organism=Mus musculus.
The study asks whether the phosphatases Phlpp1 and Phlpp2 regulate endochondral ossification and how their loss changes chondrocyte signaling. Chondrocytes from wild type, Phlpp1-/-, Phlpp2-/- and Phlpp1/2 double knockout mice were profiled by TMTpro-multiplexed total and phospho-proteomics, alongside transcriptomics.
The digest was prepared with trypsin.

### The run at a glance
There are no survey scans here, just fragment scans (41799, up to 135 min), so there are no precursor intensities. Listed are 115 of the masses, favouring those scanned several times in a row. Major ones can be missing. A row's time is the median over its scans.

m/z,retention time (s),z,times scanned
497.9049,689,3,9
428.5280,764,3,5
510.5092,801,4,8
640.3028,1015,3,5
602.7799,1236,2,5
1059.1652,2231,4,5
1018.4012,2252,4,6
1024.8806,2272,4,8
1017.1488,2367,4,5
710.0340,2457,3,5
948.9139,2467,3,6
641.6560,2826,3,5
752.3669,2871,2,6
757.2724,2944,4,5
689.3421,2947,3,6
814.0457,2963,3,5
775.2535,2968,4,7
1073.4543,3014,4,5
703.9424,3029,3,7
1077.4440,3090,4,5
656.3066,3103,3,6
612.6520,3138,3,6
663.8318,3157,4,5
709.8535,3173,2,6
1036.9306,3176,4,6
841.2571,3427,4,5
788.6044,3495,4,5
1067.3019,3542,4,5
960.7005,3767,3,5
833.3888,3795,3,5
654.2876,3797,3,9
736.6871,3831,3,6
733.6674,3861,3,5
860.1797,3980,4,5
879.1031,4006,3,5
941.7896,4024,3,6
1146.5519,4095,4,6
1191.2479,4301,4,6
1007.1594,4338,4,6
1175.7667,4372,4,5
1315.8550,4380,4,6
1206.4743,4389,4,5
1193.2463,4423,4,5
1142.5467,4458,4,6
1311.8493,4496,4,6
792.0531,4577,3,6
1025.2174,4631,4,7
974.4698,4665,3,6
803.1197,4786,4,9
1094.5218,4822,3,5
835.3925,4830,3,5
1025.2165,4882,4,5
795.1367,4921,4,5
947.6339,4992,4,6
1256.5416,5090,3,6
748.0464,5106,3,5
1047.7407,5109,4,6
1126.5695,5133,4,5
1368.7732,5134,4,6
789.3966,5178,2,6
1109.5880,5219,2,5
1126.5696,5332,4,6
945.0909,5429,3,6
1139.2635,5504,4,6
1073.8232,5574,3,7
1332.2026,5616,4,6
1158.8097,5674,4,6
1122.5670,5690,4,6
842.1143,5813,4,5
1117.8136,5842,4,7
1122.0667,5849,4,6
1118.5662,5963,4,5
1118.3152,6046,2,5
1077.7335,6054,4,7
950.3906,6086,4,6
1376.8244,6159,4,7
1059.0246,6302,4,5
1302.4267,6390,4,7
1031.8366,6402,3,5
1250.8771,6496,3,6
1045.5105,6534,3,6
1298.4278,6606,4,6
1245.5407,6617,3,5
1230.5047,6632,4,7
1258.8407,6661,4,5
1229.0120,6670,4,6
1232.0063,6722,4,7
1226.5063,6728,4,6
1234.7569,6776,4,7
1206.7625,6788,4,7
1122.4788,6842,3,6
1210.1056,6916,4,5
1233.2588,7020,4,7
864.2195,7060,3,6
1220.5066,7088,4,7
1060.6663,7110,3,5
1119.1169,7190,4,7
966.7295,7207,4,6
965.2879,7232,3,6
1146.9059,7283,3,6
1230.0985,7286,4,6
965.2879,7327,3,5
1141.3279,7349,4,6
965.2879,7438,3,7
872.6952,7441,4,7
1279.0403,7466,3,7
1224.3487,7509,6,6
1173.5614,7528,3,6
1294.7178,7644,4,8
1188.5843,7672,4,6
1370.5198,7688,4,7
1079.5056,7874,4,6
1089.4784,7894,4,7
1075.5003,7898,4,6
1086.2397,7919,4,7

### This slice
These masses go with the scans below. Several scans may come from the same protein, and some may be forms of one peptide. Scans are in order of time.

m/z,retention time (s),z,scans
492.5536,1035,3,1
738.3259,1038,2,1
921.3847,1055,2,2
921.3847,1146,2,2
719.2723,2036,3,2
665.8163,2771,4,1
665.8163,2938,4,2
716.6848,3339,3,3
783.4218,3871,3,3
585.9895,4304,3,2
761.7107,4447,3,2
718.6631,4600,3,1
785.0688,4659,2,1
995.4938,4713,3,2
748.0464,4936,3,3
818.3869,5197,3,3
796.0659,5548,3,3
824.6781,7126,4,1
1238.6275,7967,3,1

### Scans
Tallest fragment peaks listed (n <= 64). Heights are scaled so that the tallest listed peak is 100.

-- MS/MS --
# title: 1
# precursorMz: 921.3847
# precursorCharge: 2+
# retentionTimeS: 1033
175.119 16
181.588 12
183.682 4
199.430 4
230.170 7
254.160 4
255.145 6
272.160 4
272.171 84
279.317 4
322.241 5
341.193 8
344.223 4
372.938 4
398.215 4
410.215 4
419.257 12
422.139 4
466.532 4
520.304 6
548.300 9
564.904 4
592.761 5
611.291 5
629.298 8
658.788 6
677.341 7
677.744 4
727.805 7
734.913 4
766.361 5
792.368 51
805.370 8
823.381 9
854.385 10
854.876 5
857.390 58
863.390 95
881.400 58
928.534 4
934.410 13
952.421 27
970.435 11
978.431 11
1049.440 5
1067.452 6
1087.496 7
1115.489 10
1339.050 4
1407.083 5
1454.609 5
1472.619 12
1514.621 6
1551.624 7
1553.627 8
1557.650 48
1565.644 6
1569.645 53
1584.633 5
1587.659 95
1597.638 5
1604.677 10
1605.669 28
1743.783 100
Assignments:
- 175.12: y1+
- 254.16: y2-H2O+
- 255.15: y2-NH3+
- 272.17: y2+
- 341.19: y3-H3PO4+
- 419.26: b1+
- 422.14: y3-NH3+
- 520.30: a2+
- 548.30: b2+
- 592.76: b8-H2O++
- 629.30: y6-H3PO4+
- 658.79: b9++
- 677.34: b3+
- 766.36: y7-H3PO4+
- 792.37: b4+
- 823.38: y8-H3PO4+
- 952.42: y9-H3PO4+
- 978.43: b6+
- 1067.45: y10-H3PO4+
- 1087.50: a7+
- 1115.49: b7+
- 1472.62: b11-H3PO4+
Leading candidate: [TMTpro]-NEEDEGHSNSS[Phospho]PR
How sure: very strong, 98%
From: Heterogeneous nuclear ribonucleoprotein D0 (Hnrnpd, Q60668)

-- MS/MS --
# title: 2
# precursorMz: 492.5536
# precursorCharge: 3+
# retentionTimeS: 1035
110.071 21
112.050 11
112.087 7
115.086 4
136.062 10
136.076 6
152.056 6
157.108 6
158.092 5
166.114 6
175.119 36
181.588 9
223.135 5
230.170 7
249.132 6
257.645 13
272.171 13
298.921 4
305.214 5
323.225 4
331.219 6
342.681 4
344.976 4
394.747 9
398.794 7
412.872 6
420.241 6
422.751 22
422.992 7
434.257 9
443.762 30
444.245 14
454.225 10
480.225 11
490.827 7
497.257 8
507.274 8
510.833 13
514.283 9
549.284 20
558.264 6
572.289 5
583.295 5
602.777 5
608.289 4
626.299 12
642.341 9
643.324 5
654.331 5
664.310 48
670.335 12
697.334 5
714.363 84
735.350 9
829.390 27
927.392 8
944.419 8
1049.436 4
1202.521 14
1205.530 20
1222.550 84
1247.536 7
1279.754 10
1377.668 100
Assignments:
- 112.09: imm. R-NH3
- 157.11: y1-H2O+
- 158.09: y1-NH3+
- 166.11: y2++
- 175.12: y1+
- 223.14: y4++
- 257.65: y5-H3PO4++
- 305.21: tag ion
- 331.22: y2+
- 434.26: b1+
- 514.28: y5-H3PO4+
- 549.28: b2+
- 643.32: y6-H3PO4+
- 664.31: b3+
- 714.36: y7-H3PO4+
- 735.35: b4+
- 829.39: y8-H3PO4+
- 944.42: y9-H3PO4+
Leading candidate: [TMTpro]-EDDAES[Phospho]GGRR
How sure: very strong, 99%
From: Band 4.1-like protein 1 (Epb41l1, Q9Z2H5)

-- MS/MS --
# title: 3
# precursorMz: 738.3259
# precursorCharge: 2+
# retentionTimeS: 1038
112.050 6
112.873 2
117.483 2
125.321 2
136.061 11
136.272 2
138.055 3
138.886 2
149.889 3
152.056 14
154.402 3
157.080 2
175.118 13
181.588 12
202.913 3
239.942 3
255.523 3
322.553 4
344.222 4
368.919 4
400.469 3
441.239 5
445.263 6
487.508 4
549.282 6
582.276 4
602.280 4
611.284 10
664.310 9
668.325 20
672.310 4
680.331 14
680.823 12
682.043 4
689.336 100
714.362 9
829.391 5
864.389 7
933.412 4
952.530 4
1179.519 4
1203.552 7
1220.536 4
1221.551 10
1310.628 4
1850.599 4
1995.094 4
Same neutral mass as scan 2, at another charge and at about the same time. Recurring here: scan 2's b2+, b3+ and y1+.
Assignments:
- 175.12: y1+
- 445.26: y4+
- 549.28: b2+
- 602.28: b9-H3PO4++
- 664.31: b3+
- 689.34: p-H3PO4++
- 714.36: y7-H3PO4+
- 829.39: y8-H3PO4+
- 864.39: b5+
- 933.41: b6-H3PO4+
- 1203.55: b9-H3PO4+
Leading candidate: [TMTpro]-EDDAES[Phospho]GGRR
How sure: very strong, 99%
From: Band 4.1-like protein 1 (Epb41l1, Q9Z2H5)

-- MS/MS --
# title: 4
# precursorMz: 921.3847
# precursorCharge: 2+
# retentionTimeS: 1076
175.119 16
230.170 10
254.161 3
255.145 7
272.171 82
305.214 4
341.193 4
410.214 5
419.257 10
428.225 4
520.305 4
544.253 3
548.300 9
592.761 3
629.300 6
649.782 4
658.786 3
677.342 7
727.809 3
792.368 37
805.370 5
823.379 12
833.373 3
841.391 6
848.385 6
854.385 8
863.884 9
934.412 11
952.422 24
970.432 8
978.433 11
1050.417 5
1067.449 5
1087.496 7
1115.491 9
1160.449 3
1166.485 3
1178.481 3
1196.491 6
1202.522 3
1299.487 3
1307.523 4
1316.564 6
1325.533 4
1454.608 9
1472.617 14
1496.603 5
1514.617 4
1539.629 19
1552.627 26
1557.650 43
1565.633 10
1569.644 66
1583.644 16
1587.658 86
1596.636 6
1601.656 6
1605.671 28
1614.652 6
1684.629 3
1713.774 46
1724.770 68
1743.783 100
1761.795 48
The same precursor as scan 1. Shared peaks include that scan's b2+, b3+, b4+, b6+, b7+, b9++, y1+ and y2+.
Assignments:
- 175.12: y1+
- 254.16: y2-H2O+
- 255.15: y2-NH3+
- 272.17: y2+
- 305.21: tag ion
- 341.19: y3-H3PO4+
- 419.26: b1+
- 428.23: y4-H3PO4+
- 520.31: a2+
- 548.30: b2+
- 592.76: b8-H2O++
- 629.30: y6-H3PO4+
- 649.78: b9-H2O++
- 658.79: b9++
- 677.34: b3+
- 792.37: b4+
- 823.38: y8-H3PO4+
- 952.42: y9-H3PO4+
- 978.43: b6+
- 1067.45: y10-H3PO4+
- 1087.50: a7+
- 1115.49: b7+
- 1196.49: y11-H3PO4+
- 1202.52: b8+
- 1316.56: b9+
- 1325.53: y12-H3PO4+
- 1472.62: b11-H3PO4+
Leading candidate: [TMTpro]-NEEDEGHSNSS[Phospho]PR
How sure: very strong, 98%
From: Heterogeneous nuclear ribonucleoprotein D0 (Hnrnpd, Q60668)

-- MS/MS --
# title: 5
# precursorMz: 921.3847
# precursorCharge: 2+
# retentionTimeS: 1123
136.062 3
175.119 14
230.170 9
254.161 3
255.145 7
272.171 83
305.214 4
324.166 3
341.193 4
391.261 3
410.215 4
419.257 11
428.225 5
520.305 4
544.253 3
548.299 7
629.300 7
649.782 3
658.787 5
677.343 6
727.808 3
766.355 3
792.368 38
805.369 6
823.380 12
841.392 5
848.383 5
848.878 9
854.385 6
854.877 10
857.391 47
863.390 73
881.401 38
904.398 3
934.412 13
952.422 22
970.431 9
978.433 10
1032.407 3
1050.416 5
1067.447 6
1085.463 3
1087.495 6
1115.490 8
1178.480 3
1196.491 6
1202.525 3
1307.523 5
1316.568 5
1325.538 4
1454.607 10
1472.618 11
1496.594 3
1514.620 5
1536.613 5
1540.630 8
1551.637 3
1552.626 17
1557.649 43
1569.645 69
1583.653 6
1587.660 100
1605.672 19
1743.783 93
The same precursor as scan 1. Shared peaks include scan 1's b2+, b3+, b4+, b6+, b7+, b9++, y1+ and y2+.
Assignments:
- 175.12: y1+
- 254.16: y2-H2O+
- 255.15: y2-NH3+
- 272.17: y2+
- 305.21: tag ion
- 341.19: y3-H3PO4+
- 391.26: a1+
- 419.26: b1+
- 428.23: y4-H3PO4+
- 520.31: a2+
- 548.30: b2+
- 629.30: y6-H3PO4+
- 649.78: b9-H2O++
- 658.79: b9++
- 677.34: b3+
- 766.36: y7-H3PO4+
- 792.37: b4+
- 823.38: y8-H3PO4+
- 952.42: y9-H3PO4+
- 978.43: b6+
- 1067.45: y10-H3PO4+
- 1087.50: a7+
- 1115.49: b7+
- 1196.49: y11-H3PO4+
- 1202.53: b8+
- 1316.57: b9+
- 1325.54: y12-H3PO4+
- 1472.62: b11-H3PO4+
Leading candidate: [TMTpro]-NEEDEGHSNSS[Phospho]PR
How sure: very strong, 98%
From: Heterogeneous nuclear ribonucleoprotein D0 (Hnrnpd, Q60668)

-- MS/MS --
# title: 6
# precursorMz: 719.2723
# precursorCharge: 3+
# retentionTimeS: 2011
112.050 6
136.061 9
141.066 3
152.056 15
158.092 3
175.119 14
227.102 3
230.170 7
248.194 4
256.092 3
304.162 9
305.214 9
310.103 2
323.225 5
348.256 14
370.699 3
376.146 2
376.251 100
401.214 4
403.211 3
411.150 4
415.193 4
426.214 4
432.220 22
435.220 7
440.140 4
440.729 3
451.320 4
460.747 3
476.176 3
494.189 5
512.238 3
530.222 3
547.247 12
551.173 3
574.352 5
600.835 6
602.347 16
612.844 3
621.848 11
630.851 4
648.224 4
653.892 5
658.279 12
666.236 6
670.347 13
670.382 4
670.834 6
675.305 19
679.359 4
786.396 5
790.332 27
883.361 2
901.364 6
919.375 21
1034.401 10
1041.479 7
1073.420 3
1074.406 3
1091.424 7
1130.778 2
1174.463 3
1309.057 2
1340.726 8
Assignments:
- 158.09: y1-NH3+
- 175.12: y1+
- 227.10: int PE
- 304.16: y2+
- 305.21: tag ion
- 348.26: a1+
- 376.25: b1+
- 415.19: y3-NH3+
- 432.22: y3+
- 530.22: y4-NH3+
- 547.25: y4+
- 574.35: a3+
- 602.35: b3+
- 658.28: y5-NH3+
- 675.31: y5+
- 786.40: b5-H3PO4+
- 790.33: y6+
- 901.36: y7-H2O+
- 919.38: y7+
- 1034.40: y8+
- 1073.42: y9-H2O+
- 1074.41: y9-NH3+
- 1091.42: y9+
- 1174.46: y10-H3PO4+
Leading candidate: [TMTpro]-APES[Phospho]DT[Phospho]GDEDQDQER
How sure: very strong, 99%
From: a variant or close relative of Band 4.1-like protein 1 (Epb41l1, Q9Z2H5)

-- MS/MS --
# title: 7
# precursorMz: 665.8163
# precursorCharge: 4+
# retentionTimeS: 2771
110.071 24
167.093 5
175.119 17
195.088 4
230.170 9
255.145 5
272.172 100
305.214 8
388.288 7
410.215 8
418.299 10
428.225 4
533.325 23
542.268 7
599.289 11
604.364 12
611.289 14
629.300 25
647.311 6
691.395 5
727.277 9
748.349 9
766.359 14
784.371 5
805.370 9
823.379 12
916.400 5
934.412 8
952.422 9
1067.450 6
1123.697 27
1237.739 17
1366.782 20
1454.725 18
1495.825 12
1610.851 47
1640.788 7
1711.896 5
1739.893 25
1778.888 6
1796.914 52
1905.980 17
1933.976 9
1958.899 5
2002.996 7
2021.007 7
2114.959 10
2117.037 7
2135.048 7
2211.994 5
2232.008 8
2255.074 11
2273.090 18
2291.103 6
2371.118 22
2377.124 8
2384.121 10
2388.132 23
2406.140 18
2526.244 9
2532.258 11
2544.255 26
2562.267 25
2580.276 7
Against scan 1, the neutral mass is about 818.48 Da heavier. The peaks in common include that scan's y1+ and y2+. Moved by the same mass: scan 1's b1+ to 1237.74 (b6+ here), b2+ to 1366.78 (b7+ here), b3+ to 1495.83 (b8+ here), b4+ to 1610.85 (b9+ here), b6+ to 1796.91 (b11+ here).
Assignments:
- 110.07: imm. H
- 167.09: int GH-CO
- 175.12: y1+
- 195.09: int GH
- 255.15: y2-NH3+
- 272.17: y2+
- 305.21: tag ion
- 418.30: b1+
- 428.23: y4-H3PO4+
- 533.33: b2+
- 542.27: y5-H3PO4+
- 604.36: b3+
- 629.30: y6-H3PO4+
- 691.40: b4+
- 727.28: y6+
- 766.36: y7-H3PO4+
- 823.38: y8-H3PO4+
- 952.42: y9-H3PO4+
- 1067.45: y10-H3PO4+
- 1123.70: b5+
- 1237.74: b6+
- 1366.78: b7+
- 1495.83: b8+
- 1610.85: b9+
- 1711.90: a10+
- 1739.89: b10+
- 1796.91: b11+
- 1905.98: a12+
- 1933.98: b12+
- 1958.90: y15-H3PO4+
- 2003.00: b13-H2O+
- 2021.01: b13+
- 2117.04: b14-H2O+
- 2135.05: b14+
- 2291.10: b16-H3PO4+
Leading candidate: [TMTpro]-IDASK[TMTpro]NEEDEGHSNSS[Phospho]PR
How sure: strong, 90%
Competing matches: [TMTpro]-IDASK[TMTpro]NEEDEGHSNS[Phospho]SPR - very weak, 5%
Same sequence; the site is what is uncertain.
From: Heterogeneous nuclear ribonucleoprotein D0 (Hnrnpd, Q60668)

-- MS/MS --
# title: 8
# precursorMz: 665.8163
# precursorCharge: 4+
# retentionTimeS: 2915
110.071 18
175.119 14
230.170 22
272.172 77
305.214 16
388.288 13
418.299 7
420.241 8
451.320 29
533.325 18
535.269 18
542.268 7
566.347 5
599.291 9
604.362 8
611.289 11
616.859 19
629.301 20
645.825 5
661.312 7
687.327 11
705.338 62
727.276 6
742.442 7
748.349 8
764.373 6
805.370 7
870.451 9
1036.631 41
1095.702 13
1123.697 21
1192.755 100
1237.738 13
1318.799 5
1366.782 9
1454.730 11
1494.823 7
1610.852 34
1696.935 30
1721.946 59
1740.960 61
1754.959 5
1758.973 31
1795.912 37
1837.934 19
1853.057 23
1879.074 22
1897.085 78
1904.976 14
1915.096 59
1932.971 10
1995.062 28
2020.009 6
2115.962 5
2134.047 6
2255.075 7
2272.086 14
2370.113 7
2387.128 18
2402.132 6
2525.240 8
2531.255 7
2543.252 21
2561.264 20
The same precursor as scan 7, but 2 min later. Shared peaks include that scan's b3+, b5+, b6+, b7+, b9+, y1+, y2+ and y6+.
Assignments:
- 110.07: imm. H
- 175.12: y1+
- 272.17: y2+
- 305.21: tag ion
- 418.30: b1+
- 533.33: b2+
- 542.27: y5-H3PO4+
- 604.36: b3+
- 629.30: y6-H3PO4+
- 661.31: p-H2O++++
- 727.28: y6+
- 870.45: b10++
- 1095.70: a5+
- 1123.70: b5+
- 1237.74: b6+
- 1366.78: b7+
- 1610.85: b9+
Leading candidate: [TMTpro]-IDASK[TMTpro]NEEDEGHSNSS[Phospho]PR
How sure: strong, 85%
Competing matches: [TMTpro]-IDASK[TMTpro]NEEDEGHSNS[Phospho]SPR - very weak, 15%
Same sequence; the site is what is uncertain.
From: Heterogeneous nuclear ribonucleoprotein D0 (Hnrnpd, Q60668)

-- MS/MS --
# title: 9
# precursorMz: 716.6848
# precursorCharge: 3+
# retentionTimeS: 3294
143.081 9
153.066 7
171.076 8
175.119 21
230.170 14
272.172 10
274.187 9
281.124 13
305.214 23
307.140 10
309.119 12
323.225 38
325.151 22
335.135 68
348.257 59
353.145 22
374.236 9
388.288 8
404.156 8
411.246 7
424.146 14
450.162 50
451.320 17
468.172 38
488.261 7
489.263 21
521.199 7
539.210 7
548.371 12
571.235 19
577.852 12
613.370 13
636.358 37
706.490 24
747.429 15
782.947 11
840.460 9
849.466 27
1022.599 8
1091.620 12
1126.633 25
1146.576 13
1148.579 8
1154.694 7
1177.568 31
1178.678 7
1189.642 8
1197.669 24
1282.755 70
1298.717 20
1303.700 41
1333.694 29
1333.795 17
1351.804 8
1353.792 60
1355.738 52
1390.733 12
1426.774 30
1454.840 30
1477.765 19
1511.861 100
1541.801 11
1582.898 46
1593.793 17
Assignments:
- 175.12: y1+
- 305.21: tag ion
Leading candidate: [TMTpro]-EIS[Phospho]LVPM[Oxidation]ENGSAMTLR
How sure: very weak, 30%
Competing matches: [TMTpro]-S[Phospho]DISGSC[Carbamidomethyl]GISAGGYK[TMTpro] selected as M+1 - very weak, 15%; [TMTpro]-EISLVPM[Oxidation]ENGS[Phospho]AMTLR - very weak, 10%
From: Potassium voltage-gated channel subfamily A member 5 (Kcna5, Q61762), if the peptide is right

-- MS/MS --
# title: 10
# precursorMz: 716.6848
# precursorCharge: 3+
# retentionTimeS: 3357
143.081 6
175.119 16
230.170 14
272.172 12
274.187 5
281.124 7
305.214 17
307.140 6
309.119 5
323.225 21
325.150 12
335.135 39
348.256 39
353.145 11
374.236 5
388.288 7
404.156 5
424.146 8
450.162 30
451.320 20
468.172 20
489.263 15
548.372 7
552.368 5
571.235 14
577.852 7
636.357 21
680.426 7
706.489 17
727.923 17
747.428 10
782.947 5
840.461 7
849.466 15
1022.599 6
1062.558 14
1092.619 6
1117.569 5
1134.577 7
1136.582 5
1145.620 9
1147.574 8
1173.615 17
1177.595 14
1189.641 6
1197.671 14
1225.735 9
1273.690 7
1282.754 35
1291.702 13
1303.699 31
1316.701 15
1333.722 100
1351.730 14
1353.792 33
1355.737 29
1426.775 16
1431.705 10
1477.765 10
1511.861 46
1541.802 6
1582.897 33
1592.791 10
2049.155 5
Assignments:
- 175.12: y1+
- 305.21: tag ion
- 1333.72: b9+
Leading candidate: [TMTpro]-EISLVPM[Oxidation]ENGS[Phospho]AMTLR
How sure: very weak, 15%
Competing matches: [TMTpro]-EIS[Phospho]LVPM[Oxidation]ENGSAMTLR - very weak, 15%; [TMTpro]-S[Phospho]DISGSC[Carbamidomethyl]GISAGGYK[TMTpro] selected as M+1 - very weak, 5%
From: Potassium voltage-gated channel subfamily A member 5 (Kcna5, Q61762), if the peptide is right

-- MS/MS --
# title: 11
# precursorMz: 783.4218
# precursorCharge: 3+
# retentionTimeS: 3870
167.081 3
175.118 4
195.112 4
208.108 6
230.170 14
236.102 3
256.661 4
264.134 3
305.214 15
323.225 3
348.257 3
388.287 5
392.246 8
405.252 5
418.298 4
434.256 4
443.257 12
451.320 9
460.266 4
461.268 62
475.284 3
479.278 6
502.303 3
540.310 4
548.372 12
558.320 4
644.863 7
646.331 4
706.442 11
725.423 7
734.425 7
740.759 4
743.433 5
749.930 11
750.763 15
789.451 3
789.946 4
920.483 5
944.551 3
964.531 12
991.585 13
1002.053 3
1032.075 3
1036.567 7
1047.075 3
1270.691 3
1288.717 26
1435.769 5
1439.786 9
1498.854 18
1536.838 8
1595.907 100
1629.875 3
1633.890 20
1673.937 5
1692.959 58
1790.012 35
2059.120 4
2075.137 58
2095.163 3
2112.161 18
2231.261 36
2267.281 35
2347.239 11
Assignments:
- 195.11: int PP
- 305.21: tag ion
- 392.25: b1+
- 405.25: int PPPL
- 451.32: y1+
- 461.27: b2-H3PO4+
- 502.30: int PPPPL
- 558.32: b3-H3PO4+
- 644.86: y9++
- 706.44: y4+
- 749.93: y11++
- 750.76: p-H3PO4+++
- 789.45: y12-H2O++
- 789.95: y12-NH3++
- 991.59: y6+
- 1288.72: y9+
- 1498.85: y11+
- 1595.91: y12+
- 1692.96: y13+
- 1790.01: y14+
Leading candidate: [TMTpro]-SS[Phospho]PPPPLPAEERPGTK[TMTpro]
How sure: very strong, 99%
From: Protein capicua homolog (Cic, Q924A2)

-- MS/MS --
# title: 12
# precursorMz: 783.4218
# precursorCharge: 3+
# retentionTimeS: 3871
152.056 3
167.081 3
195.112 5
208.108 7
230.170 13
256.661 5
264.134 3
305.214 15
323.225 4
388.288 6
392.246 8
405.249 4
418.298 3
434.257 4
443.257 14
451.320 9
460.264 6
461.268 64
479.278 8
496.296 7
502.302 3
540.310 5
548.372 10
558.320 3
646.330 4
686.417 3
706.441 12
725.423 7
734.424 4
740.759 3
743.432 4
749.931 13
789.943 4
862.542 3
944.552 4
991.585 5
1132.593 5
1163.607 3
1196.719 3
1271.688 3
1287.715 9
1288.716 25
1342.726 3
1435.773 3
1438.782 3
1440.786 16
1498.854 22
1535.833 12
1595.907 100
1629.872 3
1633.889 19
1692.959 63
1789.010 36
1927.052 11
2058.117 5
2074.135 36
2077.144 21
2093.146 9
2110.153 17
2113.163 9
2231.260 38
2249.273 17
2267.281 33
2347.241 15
Same precursor as scan 11 and at about the same time. Recurring here: that scan's y1+, y4+, y6+, y9+, y11+, y11++, y12+ and y13+.
Assignments:
- 195.11: int PP
- 305.21: tag ion
- 392.25: b1+
- 405.25: int PPPL
- 451.32: y1+
- 461.27: b2-H3PO4+
- 496.30: y6++
- 502.30: int PPPPL
- 558.32: b3-H3PO4+
- 706.44: y4+
- 749.93: y11++
- 789.94: y12-NH3++
- 862.54: y5+
- 991.59: y6+
- 1271.69: y9-NH3+
- 1288.72: y9+
- 1498.85: y11+
- 1595.91: y12+
- 1692.96: y13+
Leading candidate: [TMTpro]-SS[Phospho]PPPPLPAEERPGTK[TMTpro]
How sure: very strong, 99%
From: Protein capicua homolog (Cic, Q924A2)

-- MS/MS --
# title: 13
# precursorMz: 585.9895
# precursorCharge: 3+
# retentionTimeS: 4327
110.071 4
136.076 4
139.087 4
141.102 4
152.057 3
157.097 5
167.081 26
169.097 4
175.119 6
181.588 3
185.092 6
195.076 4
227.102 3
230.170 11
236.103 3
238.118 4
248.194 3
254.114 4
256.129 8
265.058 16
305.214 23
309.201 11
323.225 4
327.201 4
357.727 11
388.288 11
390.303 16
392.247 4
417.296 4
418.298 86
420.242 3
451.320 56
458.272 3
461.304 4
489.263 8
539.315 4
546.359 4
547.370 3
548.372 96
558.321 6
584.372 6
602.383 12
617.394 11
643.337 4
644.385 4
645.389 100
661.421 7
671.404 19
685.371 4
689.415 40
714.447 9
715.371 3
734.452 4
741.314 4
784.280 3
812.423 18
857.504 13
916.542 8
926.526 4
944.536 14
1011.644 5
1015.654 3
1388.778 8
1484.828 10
Assignments:
- 141.10: int PA-CO
- 157.10: int PS-CO
- 167.08: int PS-H2O
- 169.10: int PA
- 185.09: int PS
- 238.12: int SPA-H2O
- 256.13: int SPA
- 265.06: int PS[Phospho]
- 305.21: tag ion
- 309.20: y3-H3PO4++
- 357.73: y4-H3PO4++
- 390.30: a1+
- 418.30: b1+
- 451.32: y1+
- 548.37: y2+
- 584.37: b3-H2O+
- 602.38: b3+
- 617.39: y3-H3PO4+
- 661.42: a4+
- 671.40: b4-H2O+
- 689.42: b4+
- 714.45: y4-H3PO4+
- 715.37: y3+
- 812.42: y4+
- 857.50: b6+
- 916.54: a7+
- 926.53: b7-H2O+
- 944.54: b7+
Leading candidate: [TMTpro]-LPSSPASPS[Phospho]PK[TMTpro]
How sure: very strong, 99%
From: Band 4.1-like protein 1 (Epb41l1, Q9Z2H5)

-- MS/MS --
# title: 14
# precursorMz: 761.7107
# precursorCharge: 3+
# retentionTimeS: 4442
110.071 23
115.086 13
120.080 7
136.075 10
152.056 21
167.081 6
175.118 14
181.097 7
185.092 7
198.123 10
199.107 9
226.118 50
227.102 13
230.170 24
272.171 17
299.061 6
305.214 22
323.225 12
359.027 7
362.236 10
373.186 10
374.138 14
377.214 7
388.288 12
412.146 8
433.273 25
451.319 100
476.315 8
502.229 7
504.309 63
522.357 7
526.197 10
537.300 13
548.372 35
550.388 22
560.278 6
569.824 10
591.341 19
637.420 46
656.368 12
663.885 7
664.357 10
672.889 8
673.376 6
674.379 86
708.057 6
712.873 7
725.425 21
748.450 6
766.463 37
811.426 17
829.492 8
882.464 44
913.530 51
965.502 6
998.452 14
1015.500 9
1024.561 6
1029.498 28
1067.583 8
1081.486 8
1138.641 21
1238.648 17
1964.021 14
Assignments:
- 120.08: imm. F
- 305.21: tag ion
- 362.24: b1+
- 373.19: int PQF
- 374.14: int PEM[Oxidation]
- 433.27: b2+
- 451.32: y1+
- 502.23: int PQFE
- 550.39: y2+
- 569.82: y7++
- 637.42: y3+
- 748.45: y4-H2O+
- 766.46: y4+
- 913.53: y5+
- 1024.56: y6-NH3+
- 1138.64: y7+
Leading candidate: [TMTpro]-GAC[Trioxidation]STPEM[Oxidation]PQFESVK[TMTpro]
How sure: strong, 85%
From: Band 4.1-like protein 1 (Epb41l1, Q9Z2H5)

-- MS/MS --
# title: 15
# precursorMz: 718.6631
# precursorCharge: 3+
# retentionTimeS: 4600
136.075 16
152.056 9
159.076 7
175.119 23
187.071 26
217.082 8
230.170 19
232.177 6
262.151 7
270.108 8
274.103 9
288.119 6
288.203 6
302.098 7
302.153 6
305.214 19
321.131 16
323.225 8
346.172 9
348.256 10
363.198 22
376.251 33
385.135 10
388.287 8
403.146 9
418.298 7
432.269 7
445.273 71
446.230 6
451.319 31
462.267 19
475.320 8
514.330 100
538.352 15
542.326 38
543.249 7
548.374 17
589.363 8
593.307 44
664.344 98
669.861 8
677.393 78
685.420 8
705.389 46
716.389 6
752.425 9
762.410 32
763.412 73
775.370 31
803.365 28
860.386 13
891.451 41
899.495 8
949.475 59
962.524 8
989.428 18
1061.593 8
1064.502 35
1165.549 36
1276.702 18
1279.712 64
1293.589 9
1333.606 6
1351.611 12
Assignments:
- 136.08: imm. Y
- 159.08: int GE-CO
- 175.12: y1+
- 187.07: int GE
- 217.08: int TD
- 262.15: y2+
- 270.11: int GET-H2O
- 274.10: int TDG
- 288.12: int GET
- 302.10: int DGE
- 302.15: int VAM
- 305.21: tag ion
- 346.17: y3-NH3+
- 348.26: a1+
- 363.20: y3+
- 376.25: b1+
- 403.15: int GETD
- 445.27: b2-H3PO4+
- 462.27: y4+
- 542.33: b3-H3PO4+
- 543.25: b2+
- 593.31: y5+
- 664.34: y6+
- 705.39: b4-H3PO4+
- 762.41: b5-H3PO4+
- 763.41: y7+
- 775.37: a4+
- 803.37: b4+
- 860.39: b5+
- 891.45: b6-H3PO4+
- 949.48: y9+
- 989.43: b6+
- 1064.50: y10+
- 1165.55: y11+
- 1293.59: b10-H3PO4+
- 1333.61: y13-H2O+
- 1351.61: y13+
Leading candidate: [TMTpro]-AS[Phospho]PYGETDGEVAMVTSR
How sure: very strong, 99%
From: SRY (sex determining region Y)-box 5 (Sox5, B2KFM9)

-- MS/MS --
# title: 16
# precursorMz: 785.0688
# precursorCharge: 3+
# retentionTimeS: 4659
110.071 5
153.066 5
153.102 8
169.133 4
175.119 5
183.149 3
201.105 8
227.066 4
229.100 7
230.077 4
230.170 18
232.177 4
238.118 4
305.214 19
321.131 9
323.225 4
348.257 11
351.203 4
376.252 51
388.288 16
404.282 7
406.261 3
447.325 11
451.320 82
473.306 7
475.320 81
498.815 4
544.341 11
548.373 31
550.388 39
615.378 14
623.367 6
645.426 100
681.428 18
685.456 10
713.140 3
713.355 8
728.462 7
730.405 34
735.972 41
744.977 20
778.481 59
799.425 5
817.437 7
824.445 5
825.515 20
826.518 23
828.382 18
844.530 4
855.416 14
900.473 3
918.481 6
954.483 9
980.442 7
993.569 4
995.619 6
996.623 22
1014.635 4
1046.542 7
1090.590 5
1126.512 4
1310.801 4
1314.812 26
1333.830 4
Assignments:
- 230.08: int DGG
- 305.21: tag ion
- 404.28: b1+
- 451.32: y1+
- 473.31: b2-H3PO4+
- 544.34: b3-H3PO4+
- 550.39: y2+
- 615.38: b4-H3PO4+
- 681.43: y3+
- 713.36: b4+
- 730.41: b5-H3PO4+
- 778.48: y4+
- 817.44: b6-H3PO4+
- 828.38: b5+
- 918.48: b7-H3PO4+
- 993.57: y7+
- 1046.54: b8-H3PO4+
- 1090.59: y8-H2O+
- 1126.51: b8-H2O+
Leading candidate: [TMTpro]-VS[Phospho]AADSTQVDGGTPMVK[TMTpro] selected as M+2
How sure: very strong, 99%
From: Band 4.1-like protein 1 (Epb41l1, Q9Z2H5)

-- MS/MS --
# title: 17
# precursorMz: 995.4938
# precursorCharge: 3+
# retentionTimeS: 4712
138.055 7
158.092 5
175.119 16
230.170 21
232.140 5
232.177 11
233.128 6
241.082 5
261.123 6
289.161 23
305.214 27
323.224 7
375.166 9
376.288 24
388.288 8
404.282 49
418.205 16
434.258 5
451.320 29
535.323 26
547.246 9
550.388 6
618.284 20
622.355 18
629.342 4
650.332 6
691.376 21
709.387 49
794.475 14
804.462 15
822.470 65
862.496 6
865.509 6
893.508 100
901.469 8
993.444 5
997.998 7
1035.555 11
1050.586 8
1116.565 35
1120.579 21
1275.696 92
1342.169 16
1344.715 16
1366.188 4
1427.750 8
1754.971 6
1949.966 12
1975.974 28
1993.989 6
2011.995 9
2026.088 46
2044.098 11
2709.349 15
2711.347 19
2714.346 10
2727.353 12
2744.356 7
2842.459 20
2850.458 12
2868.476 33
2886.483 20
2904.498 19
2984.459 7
Assignments:
- 158.09: y1-NH3+
- 175.12: y1+
- 232.14: y2+
- 233.13: int PY-CO
- 261.12: int PY
- 289.16: y3+
- 305.21: tag ion
- 375.17: int PYN
- 376.29: a1+
- 404.28: b1+
- 418.21: y4+
- 535.32: b2+
- 547.25: y5+
- 618.28: y6+
- 622.36: b3+
- 629.34: y9-H2O++
- 691.38: b4-H2O+
- 709.39: b4+
- 794.48: a5+
- 804.46: b5-H2O+
- 822.47: b5+
- 865.51: a6+
- 893.51: b6+
- 1050.59: y7+
- 1275.70: y9+
- 1344.72: y10-H3PO4+
- 1993.99: y16-H3PO4+
- 2984.46: p+
Leading candidate: [TMTpro]-VMSSLAPYNSSTS[Phospho]PQK[TMTpro]AEEGGR
How sure: strong, 95%
From: SRY (sex determining region Y)-box 5 (Sox5, B2KFM9)

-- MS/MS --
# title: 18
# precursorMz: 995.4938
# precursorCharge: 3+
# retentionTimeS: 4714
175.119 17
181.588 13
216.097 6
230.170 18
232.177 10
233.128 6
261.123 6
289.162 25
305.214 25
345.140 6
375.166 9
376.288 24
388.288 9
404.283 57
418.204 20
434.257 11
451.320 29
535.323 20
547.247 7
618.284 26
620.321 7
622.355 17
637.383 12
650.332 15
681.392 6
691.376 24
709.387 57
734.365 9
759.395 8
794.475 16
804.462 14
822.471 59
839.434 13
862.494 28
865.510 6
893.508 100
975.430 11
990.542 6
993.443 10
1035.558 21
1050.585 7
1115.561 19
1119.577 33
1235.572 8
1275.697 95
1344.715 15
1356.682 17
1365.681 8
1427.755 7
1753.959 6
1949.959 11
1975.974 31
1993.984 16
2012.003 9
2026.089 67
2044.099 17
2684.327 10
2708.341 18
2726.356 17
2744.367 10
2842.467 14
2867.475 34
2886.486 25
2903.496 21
The same precursor as scan 17 and at about the same time. Shared peaks include that scan's b6+, y1+, y3+, y4+, y5+, y6+, y7+ and y9+.
Assignments:
- 175.12: y1+
- 233.13: int PY-CO
- 261.12: int PY
- 289.16: y3+
- 305.21: tag ion
- 375.17: int PYN
- 376.29: a1+
- 404.28: b1+
- 418.20: y4+
- 535.32: b2+
- 547.25: y5+
- 618.28: y6+
- 622.36: b3+
- 681.39: a4+
- 691.38: b4-H2O+
- 709.39: b4+
- 794.48: a5+
- 804.46: b5-H2O+
- 822.47: b5+
- 865.51: a6+
- 893.51: b6+
- 1050.59: y7+
- 1275.70: y9+
- 1344.72: y10-H3PO4+
- 1356.68: b21-H3PO4++
- 1993.98: y16-H3PO4+
Leading candidate: [TMTpro]-VMSSLAPYNSSTS[Phospho]PQK[TMTpro]AEEGGR
How sure: strong, 95%
From: SRY (sex determining region Y)-box 5 (Sox5, B2KFM9)

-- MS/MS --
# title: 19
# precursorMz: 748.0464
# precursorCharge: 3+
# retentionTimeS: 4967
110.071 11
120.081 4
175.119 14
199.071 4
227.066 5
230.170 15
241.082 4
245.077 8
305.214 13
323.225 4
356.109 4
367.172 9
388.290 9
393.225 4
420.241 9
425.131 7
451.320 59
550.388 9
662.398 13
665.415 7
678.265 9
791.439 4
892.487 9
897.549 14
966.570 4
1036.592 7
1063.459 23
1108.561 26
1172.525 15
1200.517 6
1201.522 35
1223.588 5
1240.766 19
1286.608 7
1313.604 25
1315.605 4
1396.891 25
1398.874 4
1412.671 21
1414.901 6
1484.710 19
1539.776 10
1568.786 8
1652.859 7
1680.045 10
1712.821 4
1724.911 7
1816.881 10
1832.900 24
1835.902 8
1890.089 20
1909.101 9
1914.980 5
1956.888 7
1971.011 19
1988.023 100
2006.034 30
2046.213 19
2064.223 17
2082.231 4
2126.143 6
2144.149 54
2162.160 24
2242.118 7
Assignments:
- 120.08: imm. F
- 175.12: y1+
- 305.21: tag ion
- 393.23: y3+
- 420.24: b1+
- 662.40: y6+
- 791.44: y7+
- 892.49: y8+
- 1036.59: b4-H3PO4+
- 1108.56: y10+
- 1223.59: y11+
- 1539.78: b9-H3PO4+
- 1652.86: b10-H3PO4+
- 1724.91: y13-H3PO4+
- 2242.12: p+
Leading candidate: [TMTpro]-DK[TMTpro]S[Phospho]DSETEGLVFAR
How sure: very strong, 99%
From: a variant or close relative of Band 4.1-like protein 1 (Epb41l1, Q9Z2H5)

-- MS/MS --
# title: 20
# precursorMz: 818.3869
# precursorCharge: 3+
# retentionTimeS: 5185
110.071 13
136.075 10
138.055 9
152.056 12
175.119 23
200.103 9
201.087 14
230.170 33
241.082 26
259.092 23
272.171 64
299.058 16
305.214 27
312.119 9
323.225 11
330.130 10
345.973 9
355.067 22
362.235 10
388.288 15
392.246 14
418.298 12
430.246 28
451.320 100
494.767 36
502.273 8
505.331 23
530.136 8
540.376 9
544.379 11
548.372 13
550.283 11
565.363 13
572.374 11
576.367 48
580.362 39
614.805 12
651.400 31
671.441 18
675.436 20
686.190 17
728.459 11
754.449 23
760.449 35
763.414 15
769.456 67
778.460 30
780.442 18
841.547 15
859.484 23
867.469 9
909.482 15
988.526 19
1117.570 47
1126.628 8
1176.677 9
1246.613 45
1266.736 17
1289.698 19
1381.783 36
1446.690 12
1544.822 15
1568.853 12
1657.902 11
Assignments:
- 305.21: tag ion
- 312.12: int EEA-H2O
- 330.13: int EEA
- 392.25: b1+
- 451.32: y1+
- 505.33: b2+
- 548.37: a3+
- 576.37: b3+
- 580.36: y2+
- 651.40: y3+
- 675.44: b4+
- 763.41: y4-NH3+
- 780.44: y4+
- 859.48: b6-H3PO4+
- 909.48: y5+
- 988.53: b7-H3PO4+
- 1117.57: b8-H3PO4+
- 1246.61: b9-H3PO4+
- 1446.69: b11-H3PO4+
Leading candidate: [TMTpro]-SLAVS[Phospho]DEEEAEEEAEK[TMTpro]
How sure: very strong, 99%
From: ATPase MORC2A (Morc2a, Q69ZX6)

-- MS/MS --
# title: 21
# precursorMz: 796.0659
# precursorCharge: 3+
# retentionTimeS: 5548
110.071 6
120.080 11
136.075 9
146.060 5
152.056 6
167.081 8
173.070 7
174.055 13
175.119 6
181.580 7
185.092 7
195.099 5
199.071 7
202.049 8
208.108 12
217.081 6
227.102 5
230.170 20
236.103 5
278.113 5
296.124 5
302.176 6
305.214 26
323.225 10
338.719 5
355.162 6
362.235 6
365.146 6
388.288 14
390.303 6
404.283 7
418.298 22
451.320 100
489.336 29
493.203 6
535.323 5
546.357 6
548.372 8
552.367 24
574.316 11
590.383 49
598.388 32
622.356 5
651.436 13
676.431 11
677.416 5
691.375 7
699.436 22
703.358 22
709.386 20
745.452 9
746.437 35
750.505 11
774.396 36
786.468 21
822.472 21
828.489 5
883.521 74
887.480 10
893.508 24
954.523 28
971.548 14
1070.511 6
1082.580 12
Compared with scan 17, the neutral mass is about 598.28 Da lighter. Recurring here: that scan's b1+, b2+, b3+, b4+, b5+ and b6+.
Assignments:
- 136.08: imm. Y
- 305.21: tag ion
- 338.72: y3++
- 404.28: b1+
- 451.32: y1+
- 535.32: b2+
- 622.36: b3+
- 676.43: y3+
- 691.38: b4-H2O+
- 709.39: b4+
- 745.45: y4-H2O+
- 746.44: y4-NH3+
- 822.47: b5+
- 893.51: b6+
Leading candidate: [TMTpro]-VMSSLAPYN[Deamidated]S[Phospho]STSPQK[TMTpro]
How sure: weak, 55%
From: SRY (sex determining region Y)-box 5 (Sox5, B2KFM9), if the peptide is right

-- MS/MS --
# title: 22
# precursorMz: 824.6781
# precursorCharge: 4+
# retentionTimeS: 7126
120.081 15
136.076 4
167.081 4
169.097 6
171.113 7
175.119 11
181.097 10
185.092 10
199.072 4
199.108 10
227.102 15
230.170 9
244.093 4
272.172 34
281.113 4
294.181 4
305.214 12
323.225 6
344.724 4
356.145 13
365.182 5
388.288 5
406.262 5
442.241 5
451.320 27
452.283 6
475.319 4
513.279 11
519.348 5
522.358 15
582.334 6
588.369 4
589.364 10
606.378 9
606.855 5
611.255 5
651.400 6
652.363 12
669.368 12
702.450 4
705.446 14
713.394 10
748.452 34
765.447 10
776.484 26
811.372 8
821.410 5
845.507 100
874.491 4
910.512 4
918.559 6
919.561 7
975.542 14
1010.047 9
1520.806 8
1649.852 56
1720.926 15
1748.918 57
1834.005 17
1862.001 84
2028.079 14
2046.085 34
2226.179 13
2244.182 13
Assignments:
- 120.08: imm. F
- 167.08: int PS-H2O
- 171.11: int PT-CO
- 175.12: y1+
- 181.10: int PT-H2O
- 185.09: int PS
- 199.11: int PT
- 227.10: int PE
- 272.17: y2+
- 305.21: tag ion
- 356.15: int PEE
- 442.24: y4-H3PO4+
- 452.28: b1+
- 513.28: y5-H3PO4+
- 611.26: y5+
- 652.36: b3+
- 713.39: y7-H3PO4+
- 765.45: b4+
- 811.37: y7+
- 1520.81: b10+
- 1649.85: b11+
- 1720.93: a12+
- 1748.92: b12+
- 1834.01: a13+
- 1862.00: b13+
- 2028.08: b15-H2O+
- 2046.09: b15+
- 2226.18: b17-H2O+
- 2244.18: b17+
Leading candidate: [TMTpro]-FAELPEFRPEEVLPSPTLQSLATS[Phospho]PR
How sure: strong, 90%
Competing matches: [TMTpro]-FAELPEFRPEEVLPSPTLQSLAT[Phospho]SPR - very weak, 10%
Same sequence; the site is what is uncertain.
From: Protein capicua homolog (Cic, Q924A2)

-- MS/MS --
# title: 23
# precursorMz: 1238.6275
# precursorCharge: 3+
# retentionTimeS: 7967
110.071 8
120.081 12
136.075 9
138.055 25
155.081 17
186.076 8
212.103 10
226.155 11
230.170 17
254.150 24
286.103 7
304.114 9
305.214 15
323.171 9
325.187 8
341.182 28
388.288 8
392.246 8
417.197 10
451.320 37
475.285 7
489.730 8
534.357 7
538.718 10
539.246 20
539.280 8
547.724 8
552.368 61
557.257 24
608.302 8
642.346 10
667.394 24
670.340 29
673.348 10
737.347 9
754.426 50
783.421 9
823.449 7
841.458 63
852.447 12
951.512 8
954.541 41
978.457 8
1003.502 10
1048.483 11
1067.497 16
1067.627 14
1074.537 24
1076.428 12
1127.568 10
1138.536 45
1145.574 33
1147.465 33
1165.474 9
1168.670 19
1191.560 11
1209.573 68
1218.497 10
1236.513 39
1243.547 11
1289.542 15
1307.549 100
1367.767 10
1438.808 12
Assignments:
- 155.08: int PG
- 254.15: int PGV
- 286.10: int SSE-H2O
- 304.11: int SSE
- 305.21: tag ion
- 325.19: int APGV
- 341.18: int PGVS
- 392.25: b1+
- 417.20: int SSEL
- 451.32: y1+
- 475.29: b2-CH4SO+
- 534.36: y2-H2O+
- 539.28: b2+
- 552.37: y2+
- 557.26: int PGVSSE
- 608.30: b3-H3PO4+
- 667.39: y3+
- 737.35: b4-H3PO4+
- 754.43: y4+
- 823.45: y5-H2O+
- 841.46: y5+
- 954.54: y6+
- 1067.50: b8-H3PO4+
- 1067.63: y7+
- 1076.43: b7-H2O+
- 1138.54: b9-H3PO4+
- 1147.47: b8-H2O+
- 1165.47: b8+
- 1168.67: y8+
- 1209.57: b10-H3PO4+
- 1218.50: b9-H2O+
- 1236.51: b9+
- 1243.55: b10-CH4SO+
- 1289.54: b10-H2O+
- 1307.55: b10+
- 1367.77: y10+
- 1438.81: y11+
Leading candidate: [TMTpro]-SM[Oxidation]S[Phospho]ETGTAAAPGVSSELLSVAAQTLLSSDTK[TMTpro]
How sure: moderate, 70%
Competing matches: [TMTpro]-SM[Oxidation]SET[Phospho]GTAAAPGVSSELLSVAAQTLLSSDTK[TMTpro] - very weak, 25%
Same sequence; the site is what is uncertain.
From: Protein capicua homolog (Cic, Q924A2)

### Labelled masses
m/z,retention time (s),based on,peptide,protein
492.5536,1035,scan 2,[TMTpro]-EDDAES[Phospho]GGRR,Epb41l1
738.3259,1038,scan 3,[TMTpro]-EDDAES[Phospho]GGRR,Epb41l1
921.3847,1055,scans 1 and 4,[TMTpro]-NEEDEGHSNSS[Phospho]PR,Hnrnpd
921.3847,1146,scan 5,[TMTpro]-NEEDEGHSNSS[Phospho]PR,Hnrnpd
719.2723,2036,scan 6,[TMTpro]-APES[Phospho]DT[Phospho]GDEDQDQER,a variant or close relative of Epb41l1
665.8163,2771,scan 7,[TMTpro]-IDASK[TMTpro]NEEDEGHSNSS[Phospho]PR (site uncertain),Hnrnpd
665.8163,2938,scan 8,[TMTpro]-IDASK[TMTpro]NEEDEGHSNSS[Phospho]PR (site uncertain),Hnrnpd
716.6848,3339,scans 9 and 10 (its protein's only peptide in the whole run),[TMTpro]-EIS[Phospho]LVPM[Oxidation]ENGSAMTLR (only a guess),"Kcna5, if the peptide is right (rests on one peptide)"
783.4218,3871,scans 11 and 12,[TMTpro]-SS[Phospho]PPPPLPAEERPGTK[TMTpro],Cic
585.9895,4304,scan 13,[TMTpro]-LPSSPASPS[Phospho]PK[TMTpro],Epb41l1
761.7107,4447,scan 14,[TMTpro]-GAC[Trioxidation]STPEM[Oxidation]PQFESVK[TMTpro],Epb41l1
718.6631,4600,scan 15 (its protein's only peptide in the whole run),[TMTpro]-AS[Phospho]PYGETDGEVAMVTSR,Sox5 (rests on one peptide)
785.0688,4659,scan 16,[TMTpro]-VS[Phospho]AADSTQVDGGTPMVK[TMTpro] selected as M+2,Epb41l1
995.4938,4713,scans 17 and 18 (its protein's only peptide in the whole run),[TMTpro]-VMSSLAPYNSSTS[Phospho]PQK[TMTpro]AEEGGR,Sox5 (rests on one peptide)
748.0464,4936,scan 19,[TMTpro]-DK[TMTpro]S[Phospho]DSETEGLVFAR,a variant or close relative of Epb41l1
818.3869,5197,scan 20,[TMTpro]-SLAVS[Phospho]DEEEAEEEAEK[TMTpro],Morc2a
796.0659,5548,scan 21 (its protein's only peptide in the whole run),[TMTpro]-VMSSLAPYN[Deamidated]S[Phospho]STSPQK[TMTpro] (uncertain),"Sox5, if the peptide is right (rests on one peptide)"
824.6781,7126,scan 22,[TMTpro]-FAELPEFRPEEVLPSPTLQSLATS[Phospho]PR (site uncertain),Cic
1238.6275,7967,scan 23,[TMTpro]-SM[Oxidation]S[Phospho]ETGTAAAPGVSSELLSVAAQTLLSSDTK[TMTpro] (site uncertain),Cic

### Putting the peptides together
- Scans 1, 4, 5, 7 and 8: 2 peptides of Heterogeneous nuclear ribonucleoprotein D0 (Hnrnpd, Q60668). These scans cover residues 68-85 of its 355 residues.
- Scans 2, 3, 6, 13, 14, 16 and 19: 6 peptides of Band 4.1-like protein 1 (Epb41l1, Q9Z2H5) or of its close relatives.
- Scans 11, 12, 22 and 23: 3 peptides of Protein capicua homolog (Cic, Q924A2). These scans cover residues 1206-1236, 2147-2162 and 2261-2286 of its 2510 residues.
- Scans 15, 17 and 18: 2 peptides of SRY (sex determining region Y)-box 5 (Sox5, B2KFM9). These scans cover residues 20-36 and 97-118 of its 763 residues. Scan 21 may belong here too.